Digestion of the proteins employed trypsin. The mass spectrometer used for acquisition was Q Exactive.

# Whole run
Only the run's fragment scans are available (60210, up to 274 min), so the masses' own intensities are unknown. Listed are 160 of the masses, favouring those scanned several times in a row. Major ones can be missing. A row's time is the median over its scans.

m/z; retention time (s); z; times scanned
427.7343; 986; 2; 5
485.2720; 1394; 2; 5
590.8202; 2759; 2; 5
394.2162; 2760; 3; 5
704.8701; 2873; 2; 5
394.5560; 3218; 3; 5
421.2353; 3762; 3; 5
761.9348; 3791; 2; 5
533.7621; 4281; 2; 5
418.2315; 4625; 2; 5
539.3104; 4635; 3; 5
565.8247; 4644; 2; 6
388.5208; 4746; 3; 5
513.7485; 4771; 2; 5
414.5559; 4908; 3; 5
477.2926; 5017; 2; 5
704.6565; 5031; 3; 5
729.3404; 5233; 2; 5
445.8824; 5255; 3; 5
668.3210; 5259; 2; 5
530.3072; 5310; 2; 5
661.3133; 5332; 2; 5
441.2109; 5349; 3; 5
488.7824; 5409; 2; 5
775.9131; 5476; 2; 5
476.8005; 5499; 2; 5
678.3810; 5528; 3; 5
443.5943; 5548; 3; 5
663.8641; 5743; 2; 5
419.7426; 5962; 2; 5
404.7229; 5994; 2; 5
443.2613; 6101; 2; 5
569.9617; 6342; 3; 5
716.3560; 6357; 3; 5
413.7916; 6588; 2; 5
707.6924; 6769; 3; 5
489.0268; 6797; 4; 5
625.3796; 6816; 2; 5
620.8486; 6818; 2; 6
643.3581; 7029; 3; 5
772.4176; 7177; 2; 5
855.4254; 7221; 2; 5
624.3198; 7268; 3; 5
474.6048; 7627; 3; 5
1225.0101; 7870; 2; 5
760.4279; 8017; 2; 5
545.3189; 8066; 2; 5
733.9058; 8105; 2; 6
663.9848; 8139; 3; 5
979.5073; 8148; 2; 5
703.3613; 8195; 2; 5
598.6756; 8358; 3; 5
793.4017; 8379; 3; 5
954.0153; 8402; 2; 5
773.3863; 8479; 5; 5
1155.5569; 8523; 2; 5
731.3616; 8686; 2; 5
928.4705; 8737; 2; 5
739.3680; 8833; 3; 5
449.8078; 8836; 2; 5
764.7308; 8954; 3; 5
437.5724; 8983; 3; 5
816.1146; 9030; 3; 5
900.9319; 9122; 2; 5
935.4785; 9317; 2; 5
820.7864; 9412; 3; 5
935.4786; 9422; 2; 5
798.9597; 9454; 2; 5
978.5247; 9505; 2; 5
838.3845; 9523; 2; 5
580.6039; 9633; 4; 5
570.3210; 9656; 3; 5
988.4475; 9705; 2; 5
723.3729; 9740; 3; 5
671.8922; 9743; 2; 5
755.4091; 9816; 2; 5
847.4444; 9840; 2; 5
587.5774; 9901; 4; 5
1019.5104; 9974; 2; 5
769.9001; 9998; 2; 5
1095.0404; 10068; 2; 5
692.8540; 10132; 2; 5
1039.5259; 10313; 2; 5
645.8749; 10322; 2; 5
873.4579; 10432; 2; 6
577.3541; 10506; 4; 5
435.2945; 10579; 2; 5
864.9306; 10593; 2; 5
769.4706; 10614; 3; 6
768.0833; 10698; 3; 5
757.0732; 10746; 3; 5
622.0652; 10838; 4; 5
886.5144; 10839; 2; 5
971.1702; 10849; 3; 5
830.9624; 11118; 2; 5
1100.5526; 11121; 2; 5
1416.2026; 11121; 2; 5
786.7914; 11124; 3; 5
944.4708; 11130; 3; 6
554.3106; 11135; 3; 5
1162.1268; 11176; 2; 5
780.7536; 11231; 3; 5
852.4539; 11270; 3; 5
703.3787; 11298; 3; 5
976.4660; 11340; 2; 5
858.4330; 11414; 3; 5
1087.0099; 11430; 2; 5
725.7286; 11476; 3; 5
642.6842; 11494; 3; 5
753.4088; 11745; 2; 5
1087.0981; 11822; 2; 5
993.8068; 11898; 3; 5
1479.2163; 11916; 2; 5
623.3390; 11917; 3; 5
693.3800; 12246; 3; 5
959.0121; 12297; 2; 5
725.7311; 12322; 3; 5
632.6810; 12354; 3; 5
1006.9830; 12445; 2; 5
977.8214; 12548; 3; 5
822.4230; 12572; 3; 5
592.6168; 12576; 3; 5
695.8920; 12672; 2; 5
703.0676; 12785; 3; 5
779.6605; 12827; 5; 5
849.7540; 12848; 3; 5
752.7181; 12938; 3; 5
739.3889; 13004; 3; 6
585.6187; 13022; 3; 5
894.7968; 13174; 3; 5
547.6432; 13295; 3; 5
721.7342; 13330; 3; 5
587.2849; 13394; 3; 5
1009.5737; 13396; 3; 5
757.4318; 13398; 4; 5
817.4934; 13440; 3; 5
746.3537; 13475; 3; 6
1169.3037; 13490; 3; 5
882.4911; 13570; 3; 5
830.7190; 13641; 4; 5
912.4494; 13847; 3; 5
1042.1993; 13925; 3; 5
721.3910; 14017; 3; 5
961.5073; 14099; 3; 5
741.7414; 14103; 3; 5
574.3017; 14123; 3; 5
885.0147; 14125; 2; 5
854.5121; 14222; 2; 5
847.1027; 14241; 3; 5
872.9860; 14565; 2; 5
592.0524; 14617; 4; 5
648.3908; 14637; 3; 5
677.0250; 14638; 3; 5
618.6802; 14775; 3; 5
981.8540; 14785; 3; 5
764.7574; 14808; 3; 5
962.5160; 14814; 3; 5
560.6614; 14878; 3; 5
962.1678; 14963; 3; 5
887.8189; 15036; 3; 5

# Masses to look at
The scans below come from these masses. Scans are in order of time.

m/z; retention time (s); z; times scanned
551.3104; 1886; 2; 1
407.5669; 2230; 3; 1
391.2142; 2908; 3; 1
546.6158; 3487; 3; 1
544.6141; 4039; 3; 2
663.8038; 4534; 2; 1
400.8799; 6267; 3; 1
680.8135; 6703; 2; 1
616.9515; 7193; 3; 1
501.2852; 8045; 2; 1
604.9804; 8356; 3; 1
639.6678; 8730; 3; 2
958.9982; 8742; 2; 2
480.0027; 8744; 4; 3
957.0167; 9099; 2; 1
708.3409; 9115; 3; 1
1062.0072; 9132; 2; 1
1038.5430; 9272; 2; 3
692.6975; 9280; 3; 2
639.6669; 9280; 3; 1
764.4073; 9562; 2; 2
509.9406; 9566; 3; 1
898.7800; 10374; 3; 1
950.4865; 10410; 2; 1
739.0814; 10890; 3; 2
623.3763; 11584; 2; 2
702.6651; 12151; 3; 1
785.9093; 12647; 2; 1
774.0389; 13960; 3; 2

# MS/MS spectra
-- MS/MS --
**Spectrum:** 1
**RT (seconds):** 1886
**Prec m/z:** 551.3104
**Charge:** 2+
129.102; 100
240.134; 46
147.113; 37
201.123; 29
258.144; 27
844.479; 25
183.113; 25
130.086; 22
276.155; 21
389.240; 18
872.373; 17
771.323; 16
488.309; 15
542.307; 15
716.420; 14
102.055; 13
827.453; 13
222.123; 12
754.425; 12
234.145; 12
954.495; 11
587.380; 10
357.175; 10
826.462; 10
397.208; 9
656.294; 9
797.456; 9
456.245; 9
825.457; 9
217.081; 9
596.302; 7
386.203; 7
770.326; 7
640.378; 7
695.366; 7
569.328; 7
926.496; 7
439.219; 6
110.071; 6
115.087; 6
Best candidate: no confident match

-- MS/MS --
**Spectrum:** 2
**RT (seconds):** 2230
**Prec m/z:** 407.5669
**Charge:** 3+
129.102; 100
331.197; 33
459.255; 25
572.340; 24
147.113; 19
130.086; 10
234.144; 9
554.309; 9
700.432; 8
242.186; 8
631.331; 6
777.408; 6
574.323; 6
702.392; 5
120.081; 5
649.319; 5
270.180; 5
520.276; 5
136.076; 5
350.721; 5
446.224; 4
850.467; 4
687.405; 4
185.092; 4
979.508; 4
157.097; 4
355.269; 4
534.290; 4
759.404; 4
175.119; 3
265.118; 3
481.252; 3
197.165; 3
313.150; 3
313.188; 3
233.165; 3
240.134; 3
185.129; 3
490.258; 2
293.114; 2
Best candidate: IKEYLKDPSK - 99%
Ions assigned: 129.10 is y1-H2O+; 130.09 is y1-NH3+; 136.08 is immonium Y; 147.11 is y1+; 157.10 is y3-H2O++; 234.14 is y2+; 242.19 is b2+; 313.19 is y3-H2O+; 331.20 is y3+; 446.22 is y4+; 481.25 is y8-H2O++; 490.26 is y8++; 520.28 is YLKD internal; 534.29 is b4+; 554.31 is y9++; 574.32 is y5+; 687.41 is y6+; 850.47 is y7+; 979.51 is y8+

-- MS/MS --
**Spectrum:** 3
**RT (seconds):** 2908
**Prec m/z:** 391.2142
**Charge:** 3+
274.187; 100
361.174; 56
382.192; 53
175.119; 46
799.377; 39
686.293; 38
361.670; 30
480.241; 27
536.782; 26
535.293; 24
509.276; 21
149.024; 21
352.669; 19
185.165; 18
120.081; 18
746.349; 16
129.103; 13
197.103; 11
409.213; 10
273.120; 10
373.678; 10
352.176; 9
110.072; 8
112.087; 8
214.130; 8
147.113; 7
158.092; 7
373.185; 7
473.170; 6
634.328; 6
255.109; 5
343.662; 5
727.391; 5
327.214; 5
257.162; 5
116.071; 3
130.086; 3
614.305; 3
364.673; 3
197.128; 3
Best candidate: VLGRPMEDVR - 99%
Ions assigned: 112.09 is immonium R-NH3; 158.09 is y1-NH3+; 175.12 is y1+; 185.17 is a2+; 257.16 is y2-NH3+; 274.19 is y2+; 327.21 is LGR internal; 364.67 is y6-H2O++; 373.68 is y6++; 473.17 is PMED internal; 480.24 is y8++; 536.78 is y9++; 746.35 is y6+

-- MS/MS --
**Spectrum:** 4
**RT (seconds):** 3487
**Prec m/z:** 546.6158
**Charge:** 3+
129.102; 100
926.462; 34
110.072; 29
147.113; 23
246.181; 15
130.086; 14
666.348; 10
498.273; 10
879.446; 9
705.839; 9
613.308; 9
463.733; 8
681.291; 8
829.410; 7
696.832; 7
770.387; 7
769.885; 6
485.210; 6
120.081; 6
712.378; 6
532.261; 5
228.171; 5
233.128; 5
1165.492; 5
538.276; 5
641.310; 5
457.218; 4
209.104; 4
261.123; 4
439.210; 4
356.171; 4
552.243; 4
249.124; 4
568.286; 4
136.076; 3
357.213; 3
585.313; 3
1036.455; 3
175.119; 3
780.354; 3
Best candidate: VKEFAHPYYQEVK - 99%
Ions assigned: 110.07 is immonium H; 120.08 is immonium F; 129.10 is y1-H2O+; 130.09 is y1-NH3+; 136.08 is immonium Y; 147.11 is y1+; 209.10 is AH internal; 228.17 is b2+; 233.13 is PY-CO internal; 246.18 is y2+; 261.12 is PY internal; 356.17 is FAH internal; 357.21 is b3+; 463.73 is y7++; 532.26 is y8++; 552.24 is PYYQ internal; 568.29 is b9++; 641.31 is y10++; 666.35 is y5+; 681.29 is PYYQE internal; 696.83 is b11++; 705.84 is y11++; 712.38 is b6+; 769.89 is y12++; 770.39 is y12++ M+1; 780.35 is PYYQEV internal; 829.41 is y6+; 926.46 is y7+

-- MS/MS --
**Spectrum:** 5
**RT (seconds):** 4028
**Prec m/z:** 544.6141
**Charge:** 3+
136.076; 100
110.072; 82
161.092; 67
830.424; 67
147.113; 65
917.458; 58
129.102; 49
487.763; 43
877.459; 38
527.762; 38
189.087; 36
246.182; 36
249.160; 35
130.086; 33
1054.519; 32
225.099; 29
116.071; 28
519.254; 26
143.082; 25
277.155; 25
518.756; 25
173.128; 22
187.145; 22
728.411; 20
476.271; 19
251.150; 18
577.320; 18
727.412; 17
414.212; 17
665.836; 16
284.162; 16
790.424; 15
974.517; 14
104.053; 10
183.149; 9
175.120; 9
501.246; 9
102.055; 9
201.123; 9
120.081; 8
Best candidate: TSIYLHSPQESE[+14.0157]VK - 85% / another sequence or form - 15%
Ions assigned: 102.06 is immonium E; 110.07 is immonium H; 129.10 is y1-H2O+; 130.09 is y1-NH3+; 136.08 is immonium Y; 147.11 is y1+; 161.09 is a2+; 173.13 is SI-CO internal; 189.09 is b2+; 201.12 is SI internal; 225.10 is HS internal; 246.18 is y2+; 249.16 is IY-CO internal; 251.15 is LH internal; 277.16 is IY internal; 284.16 is b3-H2O+; 414.21 is YLH internal; 476.27 is y4+; 501.25 is YLHS internal; 518.76 is y9-H2O++; 519.25 is y9-NH3++; 527.76 is y9++; 665.84 is y11++; 830.42 is y7+; 917.46 is y8+; 1054.52 is y9+

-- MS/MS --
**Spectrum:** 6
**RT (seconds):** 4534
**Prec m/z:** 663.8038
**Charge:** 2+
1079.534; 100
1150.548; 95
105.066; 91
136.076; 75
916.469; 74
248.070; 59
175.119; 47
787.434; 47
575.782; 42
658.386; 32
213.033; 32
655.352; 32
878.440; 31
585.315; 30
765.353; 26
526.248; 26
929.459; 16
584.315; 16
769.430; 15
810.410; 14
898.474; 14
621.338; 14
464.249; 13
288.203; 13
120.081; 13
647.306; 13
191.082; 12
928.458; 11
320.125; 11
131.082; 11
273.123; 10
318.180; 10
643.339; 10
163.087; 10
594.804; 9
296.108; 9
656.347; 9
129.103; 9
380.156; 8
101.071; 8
Best candidate: SC[+57.0215]YEEEQILR - 99%
Ions assigned: 101.07 is immonium Q; 136.08 is immonium Y; 175.12 is y1+; 248.07 is b2+; 288.20 is y2+; 658.39 is y5+; 769.43 is y6-H2O+; 787.43 is y6+; 898.47 is y7-H2O+; 916.47 is y7+; 1079.53 is y8+

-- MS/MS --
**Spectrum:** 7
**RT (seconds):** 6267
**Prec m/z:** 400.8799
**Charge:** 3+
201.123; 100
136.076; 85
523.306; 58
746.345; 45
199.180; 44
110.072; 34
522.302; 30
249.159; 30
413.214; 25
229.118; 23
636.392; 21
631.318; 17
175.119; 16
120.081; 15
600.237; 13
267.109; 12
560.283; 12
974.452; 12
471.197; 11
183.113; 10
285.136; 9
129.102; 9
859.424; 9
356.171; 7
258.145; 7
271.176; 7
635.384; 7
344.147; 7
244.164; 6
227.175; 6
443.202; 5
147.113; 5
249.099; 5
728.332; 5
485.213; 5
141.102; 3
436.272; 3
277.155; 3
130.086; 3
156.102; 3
Best candidate: LIDLDAFHEK - 99%
Ions assigned: 110.07 is immonium H; 120.08 is immonium F; 129.10 is y1-H2O+; 130.09 is y1-NH3+; 147.11 is y1+; 199.18 is a2+; 227.18 is b2+; 258.15 is y2-H2O+; 344.15 is DLD internal; 356.17 is AFH internal; 413.21 is y3+; 471.20 is DAFH internal; 485.21 is AFHE internal; 560.28 is y4+; 631.32 is y5+; 728.33 is y6-H2O+; 746.35 is y6+; 859.42 is y7+; 974.45 is y8+

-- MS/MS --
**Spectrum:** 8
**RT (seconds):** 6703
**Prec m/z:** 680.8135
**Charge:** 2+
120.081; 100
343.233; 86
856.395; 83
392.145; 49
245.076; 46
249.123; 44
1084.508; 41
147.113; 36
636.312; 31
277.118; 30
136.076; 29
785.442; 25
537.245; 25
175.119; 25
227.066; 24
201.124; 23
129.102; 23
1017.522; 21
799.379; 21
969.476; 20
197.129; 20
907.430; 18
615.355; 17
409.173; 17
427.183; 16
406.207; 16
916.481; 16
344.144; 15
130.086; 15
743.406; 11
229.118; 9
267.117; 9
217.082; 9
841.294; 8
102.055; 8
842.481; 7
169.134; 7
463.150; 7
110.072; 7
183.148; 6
Best candidate: FEDLGYVMSGSR - 99%
Ions assigned: 102.06 is immonium E; 120.08 is immonium F; 136.08 is immonium Y; 175.12 is y1+; 201.12 is DL-CO internal; 217.08 is ED-CO internal; 227.07 is ED-H2O internal; 229.12 is DL internal; 245.08 is ED internal; 249.12 is a2+; 277.12 is b2+; 392.15 is b3+; 406.21 is y4+; 537.25 is y5+; 636.31 is y6+; 799.38 is y7+; 856.40 is y8+; 969.48 is y9+; 1084.51 is y10+

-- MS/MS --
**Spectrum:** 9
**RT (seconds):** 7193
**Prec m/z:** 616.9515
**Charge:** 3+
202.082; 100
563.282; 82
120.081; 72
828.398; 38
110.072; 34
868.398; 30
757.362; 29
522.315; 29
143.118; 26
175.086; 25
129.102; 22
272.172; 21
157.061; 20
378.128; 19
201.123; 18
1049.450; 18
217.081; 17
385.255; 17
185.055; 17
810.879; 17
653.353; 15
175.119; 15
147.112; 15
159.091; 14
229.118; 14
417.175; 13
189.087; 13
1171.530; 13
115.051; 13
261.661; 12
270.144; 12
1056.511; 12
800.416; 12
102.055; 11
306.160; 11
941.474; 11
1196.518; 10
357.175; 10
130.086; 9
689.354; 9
Best candidate: SNLSEFDDLAGHPGFDK - 99%
Ions assigned: 102.06 is immonium E; 110.07 is immonium H; 120.08 is immonium F; 129.10 is y1-H2O+; 130.09 is y1-NH3+; 147.11 is y1+; 185.06 is b2-NH3+; 189.09 is SE-CO internal; 201.12 is LS internal; 202.08 is b2+; 217.08 is SE internal; 357.18 is DLAG internal; 378.13 is FDD internal; 417.18 is PGFD internal; 563.28 is y5+; 757.36 is y7+; 828.40 is y8+; 941.47 is y9+; 1056.51 is y10+; 1171.53 is y11+
Further peaks fit a co-eluting peptide: IDGDREYAEFMHLPR (3+), giving 175.12 is y1+; 229.12 is b2+; 272.17 is y2+; 385.26 is y3+; 522.32 is y4+; 653.35 is y5+; 800.42 is y6+; 1049.45 is b9+; 1196.52 is b10+

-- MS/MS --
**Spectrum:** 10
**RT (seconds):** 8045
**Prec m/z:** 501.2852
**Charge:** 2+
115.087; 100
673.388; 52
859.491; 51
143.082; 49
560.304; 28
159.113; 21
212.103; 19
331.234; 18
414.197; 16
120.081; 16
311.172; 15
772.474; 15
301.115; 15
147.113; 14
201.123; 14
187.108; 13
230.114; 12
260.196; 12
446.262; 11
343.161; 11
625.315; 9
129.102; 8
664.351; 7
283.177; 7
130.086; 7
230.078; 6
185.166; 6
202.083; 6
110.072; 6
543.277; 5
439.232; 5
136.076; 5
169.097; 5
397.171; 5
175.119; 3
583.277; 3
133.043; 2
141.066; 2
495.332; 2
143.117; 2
Best candidate: [+43.0058]-VSVLNDALK - 85% / another sequence or form - 15%
Ions assigned: 115.09 is a1+; 129.10 is y1-H2O+; 130.09 is y1-NH3+; 143.08 is b1+; 147.11 is y1+; 159.11 is SV-CO internal; 169.10 is SV-H2O internal; 187.11 is SV internal; 202.08 is ND-CO internal; 212.10 is b2-H2O+; 230.08 is ND internal; 230.11 is b2+; 260.20 is y2+; 301.12 is NDA internal; 311.17 is b3-H2O+; 331.23 is y3+; 343.16 is LND internal; 414.20 is LNDA internal; 446.26 is y4+; 543.28 is y5-NH3+; 560.30 is y5+; 673.39 is y6+; 859.49 is y8+

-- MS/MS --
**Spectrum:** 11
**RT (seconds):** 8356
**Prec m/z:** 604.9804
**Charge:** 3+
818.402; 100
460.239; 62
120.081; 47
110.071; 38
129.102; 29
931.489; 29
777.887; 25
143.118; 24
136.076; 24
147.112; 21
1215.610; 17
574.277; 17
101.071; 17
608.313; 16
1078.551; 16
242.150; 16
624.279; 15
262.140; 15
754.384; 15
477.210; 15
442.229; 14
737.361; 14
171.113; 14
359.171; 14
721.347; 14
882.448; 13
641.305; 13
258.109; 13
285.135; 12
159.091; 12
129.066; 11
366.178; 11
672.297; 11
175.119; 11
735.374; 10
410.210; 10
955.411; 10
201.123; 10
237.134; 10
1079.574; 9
Best candidate: AGIQEVHFLPFNPTDK - 99%
Ions assigned: 101.07 is a2+; 110.07 is immonium H; 120.08 is immonium F; 129.07 is b2+; 129.10 is y1-H2O+; 143.12 is GI-CO internal; 147.11 is y1+; 171.11 is GI internal; 237.13 is VH internal; 242.15 is b3+; 258.11 is QE internal; 262.14 is y2+; 285.14 is HF internal; 359.17 is PFN internal; 366.18 is EVH internal; 442.23 is y4-H2O+; 460.24 is y4+; 574.28 is y5+; 608.31 is y10++; 672.30 is PFNPTD internal; 721.35 is y6+; 735.37 is b7+; 777.89 is y13-NH3++; 818.40 is y7+; 882.45 is b8+; 931.49 is y8+; 1078.55 is y9+; 1215.61 is y10+

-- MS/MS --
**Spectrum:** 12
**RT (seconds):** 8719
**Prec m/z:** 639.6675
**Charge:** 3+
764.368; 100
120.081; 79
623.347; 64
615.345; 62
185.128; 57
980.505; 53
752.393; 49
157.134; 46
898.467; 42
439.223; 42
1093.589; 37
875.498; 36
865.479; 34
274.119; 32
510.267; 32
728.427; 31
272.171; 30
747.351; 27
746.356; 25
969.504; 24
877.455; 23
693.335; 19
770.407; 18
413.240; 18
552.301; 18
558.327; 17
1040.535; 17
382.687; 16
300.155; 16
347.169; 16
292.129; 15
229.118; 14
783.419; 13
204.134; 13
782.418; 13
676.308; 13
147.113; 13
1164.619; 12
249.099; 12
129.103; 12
Best candidate: QHLGEAGALAAGAFALYEK - 99%
Ions assigned: 120.08 is immonium F; 129.10 is y1-H2O+; 147.11 is y1+; 157.13 is AL-CO internal; 185.13 is AL internal; 249.10 is b2-NH3+; 300.16 is LGE internal; 347.17 is b7++; 382.69 is b8++; 439.22 is y3+; 510.27 is b11++; 552.30 is y4+; 676.31 is b7-NH3+; 693.34 is b7+; 746.36 is b8-H2O+; 752.39 is y6-H2O+; 764.37 is b8+; 770.41 is y6+; 877.46 is b9+; 898.47 is y8+; 969.50 is y9+; 1040.54 is y10+

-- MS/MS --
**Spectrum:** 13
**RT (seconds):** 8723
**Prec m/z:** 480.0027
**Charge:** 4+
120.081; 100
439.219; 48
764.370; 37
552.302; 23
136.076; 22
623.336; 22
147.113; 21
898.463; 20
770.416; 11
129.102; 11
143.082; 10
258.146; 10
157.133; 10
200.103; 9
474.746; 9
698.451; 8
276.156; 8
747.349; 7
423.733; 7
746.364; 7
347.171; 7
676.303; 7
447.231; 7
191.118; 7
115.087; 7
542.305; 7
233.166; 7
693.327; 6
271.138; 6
The same neutral mass as scan 12, at another charge and at about the same time. Recurring here: that scan's b7+, b7++, b8+, y1+, y3+, y4+, y6+ and y8+.
Best candidate: QHLGEAGALAAGAFALYEK - 99%
Ions assigned: 115.09 is AA-CO internal; 120.08 is immonium F; 129.10 is y1-H2O+; 136.08 is immonium Y; 143.08 is AA internal; 147.11 is y1+; 200.10 is AGA internal; 258.15 is y2-H2O+; 271.14 is AAGA internal; 276.16 is y2+; 347.17 is b7++; 439.22 is y3+; 474.75 is b10++; 552.30 is y4+; 623.34 is y5+; 676.30 is b7-NH3+; 693.33 is b7+; 746.36 is b8-H2O+; 747.35 is b8-NH3+; 764.37 is b8+; 770.42 is y6+; 898.46 is y8+

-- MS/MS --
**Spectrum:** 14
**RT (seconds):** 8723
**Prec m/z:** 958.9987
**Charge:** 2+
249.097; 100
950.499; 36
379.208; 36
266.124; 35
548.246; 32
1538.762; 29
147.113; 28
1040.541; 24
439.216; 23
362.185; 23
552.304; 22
The same neutral mass as scan 13, at another charge and at about the same time. The peaks in common include that scan's y1+, y3+ and y4+.
Best candidate: QHLGEAGALAAGAFALYEK - 90%
Ions assigned: 147.11 is y1+; 249.10 is b2-NH3+; 266.12 is b2+; 362.19 is b3-NH3+; 379.21 is b3+; 439.22 is y3+; 548.25 is b5-NH3+; 552.30 is y4+; 950.50 is precursor-NH3++; 1040.54 is y10+; 1538.76 is y16+

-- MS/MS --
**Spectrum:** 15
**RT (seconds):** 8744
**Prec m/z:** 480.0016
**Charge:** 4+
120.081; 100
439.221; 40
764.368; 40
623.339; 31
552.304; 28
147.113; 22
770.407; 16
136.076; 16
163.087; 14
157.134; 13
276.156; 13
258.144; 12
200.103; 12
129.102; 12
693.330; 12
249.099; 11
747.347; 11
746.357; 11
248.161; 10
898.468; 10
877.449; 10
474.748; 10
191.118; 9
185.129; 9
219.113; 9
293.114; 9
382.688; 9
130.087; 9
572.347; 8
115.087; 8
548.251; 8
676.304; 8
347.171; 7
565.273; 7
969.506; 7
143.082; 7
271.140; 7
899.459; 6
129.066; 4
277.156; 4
Same neutral mass as scan 12, at another charge and at about the same time. Recurring here: that scan's b8++, b9+, y1+, y3+, y4+, y6+, y8+ and y9+.
Best candidate: QHLGEAGALAAGAFALYEK - 99%
Ions assigned: 115.09 is AA-CO internal; 120.08 is immonium F; 129.07 is AG internal; 129.10 is y1-H2O+; 130.09 is y1-NH3+; 136.08 is immonium Y; 143.08 is AA internal; 147.11 is y1+; 157.13 is AL-CO internal; 185.13 is AL internal; 191.12 is AF-CO internal; 200.10 is AGA internal; 219.11 is AF internal; 249.10 is b2-NH3+; 258.14 is y2-H2O+; 271.14 is AAGA internal; 276.16 is y2+; 277.16 is LY internal; 293.11 is YE internal; 347.17 is b7++; 382.69 is b8++; 439.22 is y3+; 474.75 is b10++; 548.25 is b5-NH3+; 552.30 is y4+; 565.27 is b5+; 623.34 is y5+; 676.30 is b7-NH3+; 693.33 is b7+; 746.36 is b8-H2O+; 747.35 is b8-NH3+; 764.37 is b8+; 770.41 is y6+; 877.45 is b9+; 898.47 is y8+; 969.51 is y9+

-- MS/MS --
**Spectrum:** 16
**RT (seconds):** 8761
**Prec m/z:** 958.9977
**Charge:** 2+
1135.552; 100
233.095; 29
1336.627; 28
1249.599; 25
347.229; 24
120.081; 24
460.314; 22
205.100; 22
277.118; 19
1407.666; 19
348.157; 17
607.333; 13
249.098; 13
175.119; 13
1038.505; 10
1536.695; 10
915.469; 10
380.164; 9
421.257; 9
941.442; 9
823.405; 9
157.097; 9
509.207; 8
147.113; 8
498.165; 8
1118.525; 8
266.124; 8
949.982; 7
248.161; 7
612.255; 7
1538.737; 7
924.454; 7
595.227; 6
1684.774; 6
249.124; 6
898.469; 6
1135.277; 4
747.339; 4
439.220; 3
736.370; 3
The same neutral mass as scan 12, in a different charge state. The peaks in common include that scan's y1+, y3+ and y8+.
Best candidate: QHLGEAGALAAGAFALYEK - 60% / another sequence or form - 40%
Ions assigned: 120.08 is immonium F; 147.11 is y1+; 249.10 is b2-NH3+; 266.12 is b2+; 439.22 is y3+; 747.34 is b8-NH3+; 898.47 is y8+; 949.98 is precursor-H2O++
Further peaks fit a co-eluting peptide: TMFEASNPNTSEWFVR (2+), giving 175.12 is y1+; 233.10 is b2+; 380.16 is b3+; 421.26 is y3+; 509.21 is b4+; 607.33 is y4+; 823.41 is y6+; 924.45 is y7+; 1038.51 is y8+; 1135.55 is y9+; 1249.60 is y10+; 1336.63 is y11+; 1407.67 is y12+

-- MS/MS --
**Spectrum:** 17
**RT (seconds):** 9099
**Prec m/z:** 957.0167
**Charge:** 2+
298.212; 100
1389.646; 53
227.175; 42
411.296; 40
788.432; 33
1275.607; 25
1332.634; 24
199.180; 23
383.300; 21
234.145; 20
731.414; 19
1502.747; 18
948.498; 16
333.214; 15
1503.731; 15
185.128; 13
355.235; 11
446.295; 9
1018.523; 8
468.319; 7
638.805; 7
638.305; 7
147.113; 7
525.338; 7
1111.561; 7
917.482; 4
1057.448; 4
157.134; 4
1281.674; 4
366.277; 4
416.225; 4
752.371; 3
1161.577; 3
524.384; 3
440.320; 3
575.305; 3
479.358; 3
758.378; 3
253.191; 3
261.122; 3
Best candidate: IIALLGGPC[+57.0215]TEGPGMIVSK - 99%
Ions assigned: 147.11 is y1+; 157.13 is IA-CO internal; 185.13 is IA internal; 199.18 is a2+; 227.18 is b2+; 234.15 is y2+; 298.21 is b3+; 333.21 is y3+; 355.24 is ALLG internal; 383.30 is a4+; 411.30 is b4+; 446.30 is y4+; 524.38 is b5+; 638.31 is y12++; 638.81 is y12++ M+1; 731.41 is y7+; 788.43 is y8+; 917.48 is y9+; 948.50 is precursor-NH3++; 1018.52 is y10+; 1275.61 is y12+; 1332.63 is y13+; 1389.65 is y14+; 1502.75 is y15+

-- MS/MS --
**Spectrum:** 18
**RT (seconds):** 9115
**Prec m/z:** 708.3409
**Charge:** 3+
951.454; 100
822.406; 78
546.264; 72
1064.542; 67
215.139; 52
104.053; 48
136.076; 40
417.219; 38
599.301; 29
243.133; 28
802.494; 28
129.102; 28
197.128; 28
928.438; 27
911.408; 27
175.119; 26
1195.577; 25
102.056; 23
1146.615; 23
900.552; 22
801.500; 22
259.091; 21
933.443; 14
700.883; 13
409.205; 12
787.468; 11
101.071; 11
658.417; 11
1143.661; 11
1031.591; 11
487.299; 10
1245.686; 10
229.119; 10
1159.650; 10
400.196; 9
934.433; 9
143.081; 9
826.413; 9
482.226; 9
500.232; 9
Best candidate: QLEEVSNQMLELYEQNR - 99%
Ions assigned: 101.07 is a1+; 102.06 is immonium E; 104.05 is immonium M; 136.08 is immonium Y; 175.12 is y1+; 215.14 is LE-CO internal; 229.12 is EV internal; 243.13 is LE internal; 259.09 is EE internal; 400.20 is y3-NH3+; 417.22 is y3+; 482.23 is b4-H2O+; 500.23 is b4+; 546.26 is y4+; 599.30 is b5+; 822.41 is y6+; 911.41 is b8-NH3+; 928.44 is b8+; 933.44 is y7-H2O+; 934.43 is y7-NH3+; 951.45 is y7+; 1064.54 is y8+; 1195.58 is y9+

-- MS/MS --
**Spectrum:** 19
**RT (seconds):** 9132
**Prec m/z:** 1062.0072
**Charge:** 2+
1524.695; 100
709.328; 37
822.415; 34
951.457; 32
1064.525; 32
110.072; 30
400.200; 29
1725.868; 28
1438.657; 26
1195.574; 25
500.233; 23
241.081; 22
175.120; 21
Same neutral mass as scan 18, in a different charge state and at about the same time. The peaks in common include scan 18's b4+, y1+, y6+, y7+, y8+ and y9+.
Best candidate: QLEEVSNQMLELYEQNR - 99%
Ions assigned: 175.12 is y1+; 400.20 is y3-NH3+; 500.23 is b4+; 709.33 is y5+; 822.42 is y6+; 951.46 is y7+; 1064.53 is y8+; 1195.57 is y9+; 1524.70 is y12+

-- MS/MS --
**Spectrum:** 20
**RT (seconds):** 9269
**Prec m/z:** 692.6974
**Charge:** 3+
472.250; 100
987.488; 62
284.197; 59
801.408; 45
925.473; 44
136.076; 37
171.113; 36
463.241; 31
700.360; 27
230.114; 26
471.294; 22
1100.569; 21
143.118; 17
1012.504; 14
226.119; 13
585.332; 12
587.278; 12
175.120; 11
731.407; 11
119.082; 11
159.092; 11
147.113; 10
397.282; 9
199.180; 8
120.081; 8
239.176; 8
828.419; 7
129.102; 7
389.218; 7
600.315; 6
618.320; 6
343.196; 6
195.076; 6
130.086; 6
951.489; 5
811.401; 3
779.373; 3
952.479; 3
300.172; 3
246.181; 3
Best candidate: TQIAGFLYGLSPQDNPQVK - 99%
Ions assigned: 120.08 is immonium F; 129.10 is y1-H2O+; 130.09 is y1-NH3+; 136.08 is immonium Y; 147.11 is y1+; 230.11 is b2+; 246.18 is y2+; 343.20 is b3+; 389.22 is IAGF internal; 463.24 is y8++; 471.29 is y4+; 585.33 is y5+; 600.32 is b6-H2O+; 618.32 is b6+; 700.36 is y6+; 731.41 is b7+; 811.40 is y7-NH3+; 828.42 is y7+; 925.47 is y8+; 951.49 is b9+; 1012.50 is y9+
Further peaks fit a co-eluting peptide: AVILWTLDPAER (2+), giving 171.11 is b2+; 175.12 is y1+; 284.20 is b3+; 397.28 is b4+; 472.25 is y4+; 587.28 is y5+; 801.41 is y7+; 987.49 is y8+; 1100.57 is y9+

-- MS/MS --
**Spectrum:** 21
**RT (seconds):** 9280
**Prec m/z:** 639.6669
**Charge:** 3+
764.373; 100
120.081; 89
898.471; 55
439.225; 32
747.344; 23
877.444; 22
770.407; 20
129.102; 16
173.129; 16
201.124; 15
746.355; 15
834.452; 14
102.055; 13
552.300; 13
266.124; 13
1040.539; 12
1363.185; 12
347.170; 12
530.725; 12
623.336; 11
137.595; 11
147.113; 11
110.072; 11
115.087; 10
Same neutral mass as scan 15, in a different charge state, but 9 min later. Recurring here: scan 15's b8+, b9+, y1+, y3+, y4+, y5+, y6+ and y8+.
Best candidate: QHLGEAGALAAGAFALYEK - 99%
Ions assigned: 102.06 is immonium E; 110.07 is immonium H; 120.08 is immonium F; 129.10 is y1-H2O+; 147.11 is y1+; 266.12 is b2+; 347.17 is b7++; 439.23 is y3+; 552.30 is y4+; 623.34 is y5+; 746.36 is b8-H2O+; 747.34 is b8-NH3+; 764.37 is b8+; 770.41 is y6+; 877.44 is b9+; 898.47 is y8+; 1040.54 is y10+

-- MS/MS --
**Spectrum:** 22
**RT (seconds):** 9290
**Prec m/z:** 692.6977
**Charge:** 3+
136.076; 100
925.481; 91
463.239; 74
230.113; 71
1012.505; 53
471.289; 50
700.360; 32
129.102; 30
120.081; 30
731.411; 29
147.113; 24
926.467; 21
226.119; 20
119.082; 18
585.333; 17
The same precursor as scan 20 and at about the same time. The peaks in common include that scan's b7+, y1+, y4+, y5+, y6+, y8+, y8++ and y9+.
Best candidate: TQIAGFLYGLSPQDNPQVK - 90%
Ions assigned: 120.08 is immonium F; 129.10 is y1-H2O+; 136.08 is immonium Y; 147.11 is y1+; 226.12 is PQ internal; 230.11 is b2+; 463.24 is y8++; 471.29 is y4+; 585.33 is y5+; 700.36 is y6+; 731.41 is b7+; 925.48 is y8+; 1012.51 is y9+

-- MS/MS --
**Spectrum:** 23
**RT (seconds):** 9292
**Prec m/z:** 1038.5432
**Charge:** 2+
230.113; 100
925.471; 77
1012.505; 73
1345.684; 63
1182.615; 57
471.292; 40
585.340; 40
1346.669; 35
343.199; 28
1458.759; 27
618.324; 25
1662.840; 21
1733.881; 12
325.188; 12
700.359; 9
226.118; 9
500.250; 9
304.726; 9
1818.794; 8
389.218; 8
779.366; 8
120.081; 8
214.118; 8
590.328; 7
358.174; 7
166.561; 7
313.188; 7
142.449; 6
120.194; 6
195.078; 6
Same neutral mass as scan 22, in a different charge state and at about the same time. The peaks in common include scan 22's b2+, y4+, y5+, y6+, y8+ and y9+.
Best candidate: TQIAGFLYGLSPQDNPQVK - 99%
Ions assigned: 120.08 is immonium F; 226.12 is PQ internal; 230.11 is b2+; 313.19 is QIA internal; 325.19 is b3-H2O+; 343.20 is b3+; 389.22 is IAGF internal; 471.29 is y4+; 585.34 is y5+; 590.33 is a6+; 618.32 is b6+; 700.36 is y6+; 925.47 is y8+; 1012.51 is y9+; 1182.62 is y11+; 1345.68 is y12+; 1458.76 is y13+; 1662.84 is y15+; 1733.88 is y16+

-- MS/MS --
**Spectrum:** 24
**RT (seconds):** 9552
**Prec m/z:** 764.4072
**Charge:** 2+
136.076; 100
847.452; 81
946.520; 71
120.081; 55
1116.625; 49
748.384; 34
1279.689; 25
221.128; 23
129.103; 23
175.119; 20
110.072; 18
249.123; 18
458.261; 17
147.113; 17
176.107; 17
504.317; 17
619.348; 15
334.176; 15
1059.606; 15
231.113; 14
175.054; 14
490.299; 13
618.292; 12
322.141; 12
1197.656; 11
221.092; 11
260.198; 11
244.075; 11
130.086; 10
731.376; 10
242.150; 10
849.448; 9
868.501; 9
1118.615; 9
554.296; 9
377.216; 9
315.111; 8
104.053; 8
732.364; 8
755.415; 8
Best candidate: FTYGLVVEEITTR - 99%
Ions assigned: 120.08 is immonium F; 136.08 is immonium Y; 175.12 is y1+; 221.09 is YG internal; 221.13 is a2+; 231.11 is b2-H2O+; 249.12 is b2+; 322.14 is TYG internal; 334.18 is YGL internal; 377.22 is y3+; 490.30 is y4+; 748.38 is y6+; 847.45 is y7+; 946.52 is y8+; 1059.61 is y9+; 1116.63 is y10+; 1279.69 is y11+

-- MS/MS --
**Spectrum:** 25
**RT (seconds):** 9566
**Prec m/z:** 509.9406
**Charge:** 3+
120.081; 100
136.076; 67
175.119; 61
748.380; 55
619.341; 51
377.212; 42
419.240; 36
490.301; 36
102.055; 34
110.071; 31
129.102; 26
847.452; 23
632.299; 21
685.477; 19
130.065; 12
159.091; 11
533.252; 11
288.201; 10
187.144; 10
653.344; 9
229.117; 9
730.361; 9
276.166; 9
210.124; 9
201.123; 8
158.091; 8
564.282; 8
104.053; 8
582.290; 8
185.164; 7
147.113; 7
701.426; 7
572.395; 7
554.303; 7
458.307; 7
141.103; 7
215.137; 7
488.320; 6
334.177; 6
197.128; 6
The same neutral mass as scan 24, in a different charge state and at about the same time. The peaks in common include scan 24's y1+, y3+, y4+, y6+ and y7+.
Best candidate: FTYGLVVEEITTR - 99%
Ions assigned: 102.06 is immonium E; 120.08 is immonium F; 136.08 is immonium Y; 158.09 is y1-NH3+; 175.12 is y1+; 187.14 is IT-CO internal; 197.13 is IT-H2O internal; 201.12 is VE-CO internal; 215.14 is IT internal; 229.12 is VE internal; 276.17 is y2+; 334.18 is YGL internal; 377.21 is y3+; 490.30 is y4+; 564.28 is b5-H2O+; 582.29 is b5+; 619.34 is y5+; 730.36 is y6-H2O+; 748.38 is y6+; 847.45 is y7+

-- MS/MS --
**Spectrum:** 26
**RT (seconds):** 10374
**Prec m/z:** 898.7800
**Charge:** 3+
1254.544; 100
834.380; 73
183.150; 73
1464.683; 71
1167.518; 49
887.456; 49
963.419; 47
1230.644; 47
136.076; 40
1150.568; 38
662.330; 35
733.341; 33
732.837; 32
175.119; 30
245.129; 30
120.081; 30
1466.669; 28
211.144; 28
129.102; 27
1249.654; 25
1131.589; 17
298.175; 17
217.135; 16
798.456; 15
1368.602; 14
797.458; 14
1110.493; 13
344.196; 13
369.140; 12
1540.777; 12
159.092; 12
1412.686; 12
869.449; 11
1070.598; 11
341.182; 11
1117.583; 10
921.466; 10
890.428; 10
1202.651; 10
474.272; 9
Best candidate: VGYNPDKIPFVPISGFEGDNMIER - 90%
Ions assigned: 120.08 is immonium F; 129.10 is a2+; 136.08 is immonium Y; 175.12 is y1+; 183.15 is IP-CO internal; 211.14 is IP internal; 217.14 is PF-CO internal; 245.13 is PF internal; 298.18 is PIS internal; 341.18 is PDK internal; 344.20 is PFV internal; 662.33 is y5+; 732.84 is y13++; 733.34 is y13++ M+1; 834.38 is y7+; 869.45 is b8-H2O+; 887.46 is b8+; 963.42 is y8+; 1110.49 is y9+; 1131.59 is b10+; 1167.52 is y10+; 1230.64 is b11+; 1254.54 is y11+; 1464.68 is y13+

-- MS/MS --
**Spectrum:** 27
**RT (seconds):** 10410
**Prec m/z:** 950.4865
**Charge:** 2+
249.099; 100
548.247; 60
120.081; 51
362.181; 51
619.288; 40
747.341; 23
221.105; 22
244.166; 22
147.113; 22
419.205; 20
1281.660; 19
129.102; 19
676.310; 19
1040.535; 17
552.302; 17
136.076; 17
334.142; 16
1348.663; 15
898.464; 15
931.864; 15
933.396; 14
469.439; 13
Against scan 15, this peptide measures about 17.02 Da lighter. The peaks in common include that scan's y1+, y4+ and y8+. Moved by the same mass: scan 15's b5+ to 548.25, b7+ to 676.31, b8+ to 747.34.
Best candidate: [-17.0265]-QHLGEAGALAAGAFALYEK - 99%
Ions assigned: 120.08 is immonium F; 129.10 is y1-H2O+; 136.08 is immonium Y; 147.11 is y1+; 221.11 is a2+; 249.10 is b2+; 362.18 is b3+; 419.21 is b4+; 548.25 is b5+; 552.30 is y4+; 619.29 is b6+; 676.31 is b7+; 747.34 is b8+; 898.46 is y8+; 1040.54 is y10+; 1281.66 is y13+; 1348.66 is b15+

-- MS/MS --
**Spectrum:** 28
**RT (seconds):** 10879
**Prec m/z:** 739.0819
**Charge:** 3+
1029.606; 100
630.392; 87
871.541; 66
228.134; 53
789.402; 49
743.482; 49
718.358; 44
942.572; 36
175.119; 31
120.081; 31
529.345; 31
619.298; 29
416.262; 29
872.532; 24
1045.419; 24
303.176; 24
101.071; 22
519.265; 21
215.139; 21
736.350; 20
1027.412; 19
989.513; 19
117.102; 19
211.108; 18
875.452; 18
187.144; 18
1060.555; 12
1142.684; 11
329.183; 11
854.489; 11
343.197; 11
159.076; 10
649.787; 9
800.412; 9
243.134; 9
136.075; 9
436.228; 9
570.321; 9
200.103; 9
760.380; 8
Best candidate: VQTLQTEATTLSAQLTLLQR - 99%
Ions assigned: 101.07 is immonium Q; 159.08 is SA internal; 175.12 is y1+; 187.14 is TL-CO internal; 200.10 is AQ internal; 211.11 is b2-NH3+; 215.14 is TL internal; 228.13 is b2+; 303.18 is y2+; 329.18 is b3+; 343.20 is QTL internal; 416.26 is y3+; 529.35 is y4+; 570.32 is b5+; 630.39 is y5+; 743.48 is y6+; 800.41 is b7+; 871.54 is y7+; 942.57 is y8+; 1029.61 is y9+; 1142.68 is y10+
Further peaks fit a co-eluting peptide: C[+57.0215]HPLGMFDSIASLAVAQNMR (3+), giving 619.30 is y5+; 789.40 is y7+; 989.51 is y9+; 1045.42 is b9+; 1060.56 is y10+

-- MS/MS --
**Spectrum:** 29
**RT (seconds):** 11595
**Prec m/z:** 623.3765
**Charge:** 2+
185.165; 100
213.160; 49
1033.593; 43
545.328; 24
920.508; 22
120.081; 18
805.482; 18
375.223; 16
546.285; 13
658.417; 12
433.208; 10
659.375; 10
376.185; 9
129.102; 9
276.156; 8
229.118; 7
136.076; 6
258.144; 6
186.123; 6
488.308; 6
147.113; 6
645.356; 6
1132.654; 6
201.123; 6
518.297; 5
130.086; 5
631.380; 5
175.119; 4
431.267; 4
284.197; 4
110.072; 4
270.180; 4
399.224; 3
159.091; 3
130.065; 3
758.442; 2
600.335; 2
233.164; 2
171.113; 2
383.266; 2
Best candidate: IVLDFLGLVEK - 98%
Ions assigned: 120.08 is immonium F; 129.10 is y1-H2O+; 130.09 is y1-NH3+; 147.11 is y1+; 171.11 is LG internal; 185.17 is a2+; 201.12 is LD-CO internal; 213.16 is b2+; 229.12 is LD internal; 258.14 is y2-H2O+; 270.18 is GLV internal; 276.16 is y2+; 284.20 is LGL internal; 375.22 is y3+; 376.19 is LDF internal; 383.27 is LGLV internal; 399.22 is GLVE internal; 431.27 is FLGL internal; 433.21 is DFLG internal; 488.31 is y4+; 545.33 is y5+; 658.42 is y6+; 758.44 is b7+; 805.48 is y7+; 920.51 is y8+; 1033.59 is y9+; 1132.65 is y10+

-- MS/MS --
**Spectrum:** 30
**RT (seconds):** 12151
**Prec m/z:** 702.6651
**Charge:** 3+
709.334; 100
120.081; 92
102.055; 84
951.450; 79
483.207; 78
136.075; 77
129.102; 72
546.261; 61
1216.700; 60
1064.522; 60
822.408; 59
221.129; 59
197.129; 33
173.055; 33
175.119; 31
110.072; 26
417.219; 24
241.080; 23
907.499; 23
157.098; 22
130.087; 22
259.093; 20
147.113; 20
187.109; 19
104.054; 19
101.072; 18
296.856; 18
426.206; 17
Compared with scan 19, the neutral mass is about 17.03 Da lighter. The peaks in common include scan 19's y1+, y6+ and y7+. Moved by the same mass: scan 19's b4+ to 483.21.
Best candidate: [-17.0265]-QLEEVSNQMLELYEQNR - 99%
Ions assigned: 101.07 is immonium Q; 102.06 is immonium E; 104.05 is immonium M; 136.08 is immonium Y; 175.12 is y1+; 187.11 is VS internal; 197.13 is a2+; 241.08 is EE-H2O internal; 259.09 is EE internal; 417.22 is y3+; 483.21 is b4+; 546.26 is y4+; 822.41 is y6+; 951.45 is y7+

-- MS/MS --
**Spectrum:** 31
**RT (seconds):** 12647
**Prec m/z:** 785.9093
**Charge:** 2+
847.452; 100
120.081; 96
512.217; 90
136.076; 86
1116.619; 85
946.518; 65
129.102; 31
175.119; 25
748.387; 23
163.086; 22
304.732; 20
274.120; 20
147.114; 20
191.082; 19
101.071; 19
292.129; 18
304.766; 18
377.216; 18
Compared with scan 25, the neutral mass is about 43.00 Da heavier. Recurring here: that scan's y1+, y3+, y6+ and y7+.
Best candidate: [+43.0058]-FTYGLVVEEITTR - 90%
Ions assigned: 120.08 is immonium F; 136.08 is immonium Y; 163.09 is a1+; 175.12 is y1+; 191.08 is b1+; 274.12 is b2-H2O+; 292.13 is b2+; 377.22 is y3+; 512.22 is b4+; 748.39 is y6+; 847.45 is y7+; 946.52 is y8+; 1116.62 is y10+

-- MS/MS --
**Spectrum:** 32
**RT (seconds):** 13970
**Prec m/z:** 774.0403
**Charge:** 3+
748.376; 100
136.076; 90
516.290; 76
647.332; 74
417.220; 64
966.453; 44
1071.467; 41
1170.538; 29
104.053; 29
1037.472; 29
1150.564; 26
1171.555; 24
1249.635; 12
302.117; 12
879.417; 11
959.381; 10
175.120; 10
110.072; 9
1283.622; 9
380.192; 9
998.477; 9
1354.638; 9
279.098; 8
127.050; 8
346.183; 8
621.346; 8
Best candidate: GDYDGALEHLVLASMTMVANGR - 99%
Ions assigned: 104.05 is immonium M; 110.07 is immonium H; 136.08 is immonium Y; 175.12 is y1+; 279.10 is DY internal; 346.18 is y3+; 380.19 is LEH internal; 417.22 is y4+; 516.29 is y5+; 647.33 is y6+; 748.38 is y7+; 879.42 is y8+; 966.45 is y9+; 1037.47 is y10+; 1071.47 is b10+; 1150.56 is y11+; 1170.54 is b11+; 1249.64 is y12+; 1283.62 is b12+; 1354.64 is b13+

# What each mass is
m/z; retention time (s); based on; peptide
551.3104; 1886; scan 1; no label
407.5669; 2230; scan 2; IKEYLKDPSK
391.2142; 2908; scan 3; VLGRPMEDVR
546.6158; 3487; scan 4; VKEFAHPYYQEVK
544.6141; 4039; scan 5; TSIYLHSPQESE[+14.0157]VK
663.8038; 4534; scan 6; SC[+57.0215]YEEEQILR
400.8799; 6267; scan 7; LIDLDAFHEK
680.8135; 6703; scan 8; FEDLGYVMSGSR
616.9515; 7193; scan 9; SNLSEFDDLAGHPGFDK
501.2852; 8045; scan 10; [+43.0058]-VSVLNDALK
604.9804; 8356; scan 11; AGIQEVHFLPFNPTDK
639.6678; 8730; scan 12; QHLGEAGALAAGAFALYEK
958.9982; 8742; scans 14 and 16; QHLGEAGALAAGAFALYEK
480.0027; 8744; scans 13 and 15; QHLGEAGALAAGAFALYEK
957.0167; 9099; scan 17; IIALLGGPC[+57.0215]TEGPGMIVSK
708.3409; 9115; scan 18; QLEEVSNQMLELYEQNR
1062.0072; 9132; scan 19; QLEEVSNQMLELYEQNR
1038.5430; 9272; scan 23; TQIAGFLYGLSPQDNPQVK
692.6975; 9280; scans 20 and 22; TQIAGFLYGLSPQDNPQVK
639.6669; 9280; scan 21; QHLGEAGALAAGAFALYEK
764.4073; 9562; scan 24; FTYGLVVEEITTR
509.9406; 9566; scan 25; FTYGLVVEEITTR
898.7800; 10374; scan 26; VGYNPDKIPFVPISGFEGDNMIER
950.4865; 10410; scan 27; [-17.0265]-QHLGEAGALAAGAFALYEK
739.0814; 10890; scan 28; VQTLQTEATTLSAQLTLLQR
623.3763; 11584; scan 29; IVLDFLGLVEK
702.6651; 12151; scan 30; [-17.0265]-QLEEVSNQMLELYEQNR
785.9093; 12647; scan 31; [+43.0058]-FTYGLVVEEITTR
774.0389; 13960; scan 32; GDYDGALEHLVLASMTMVANGR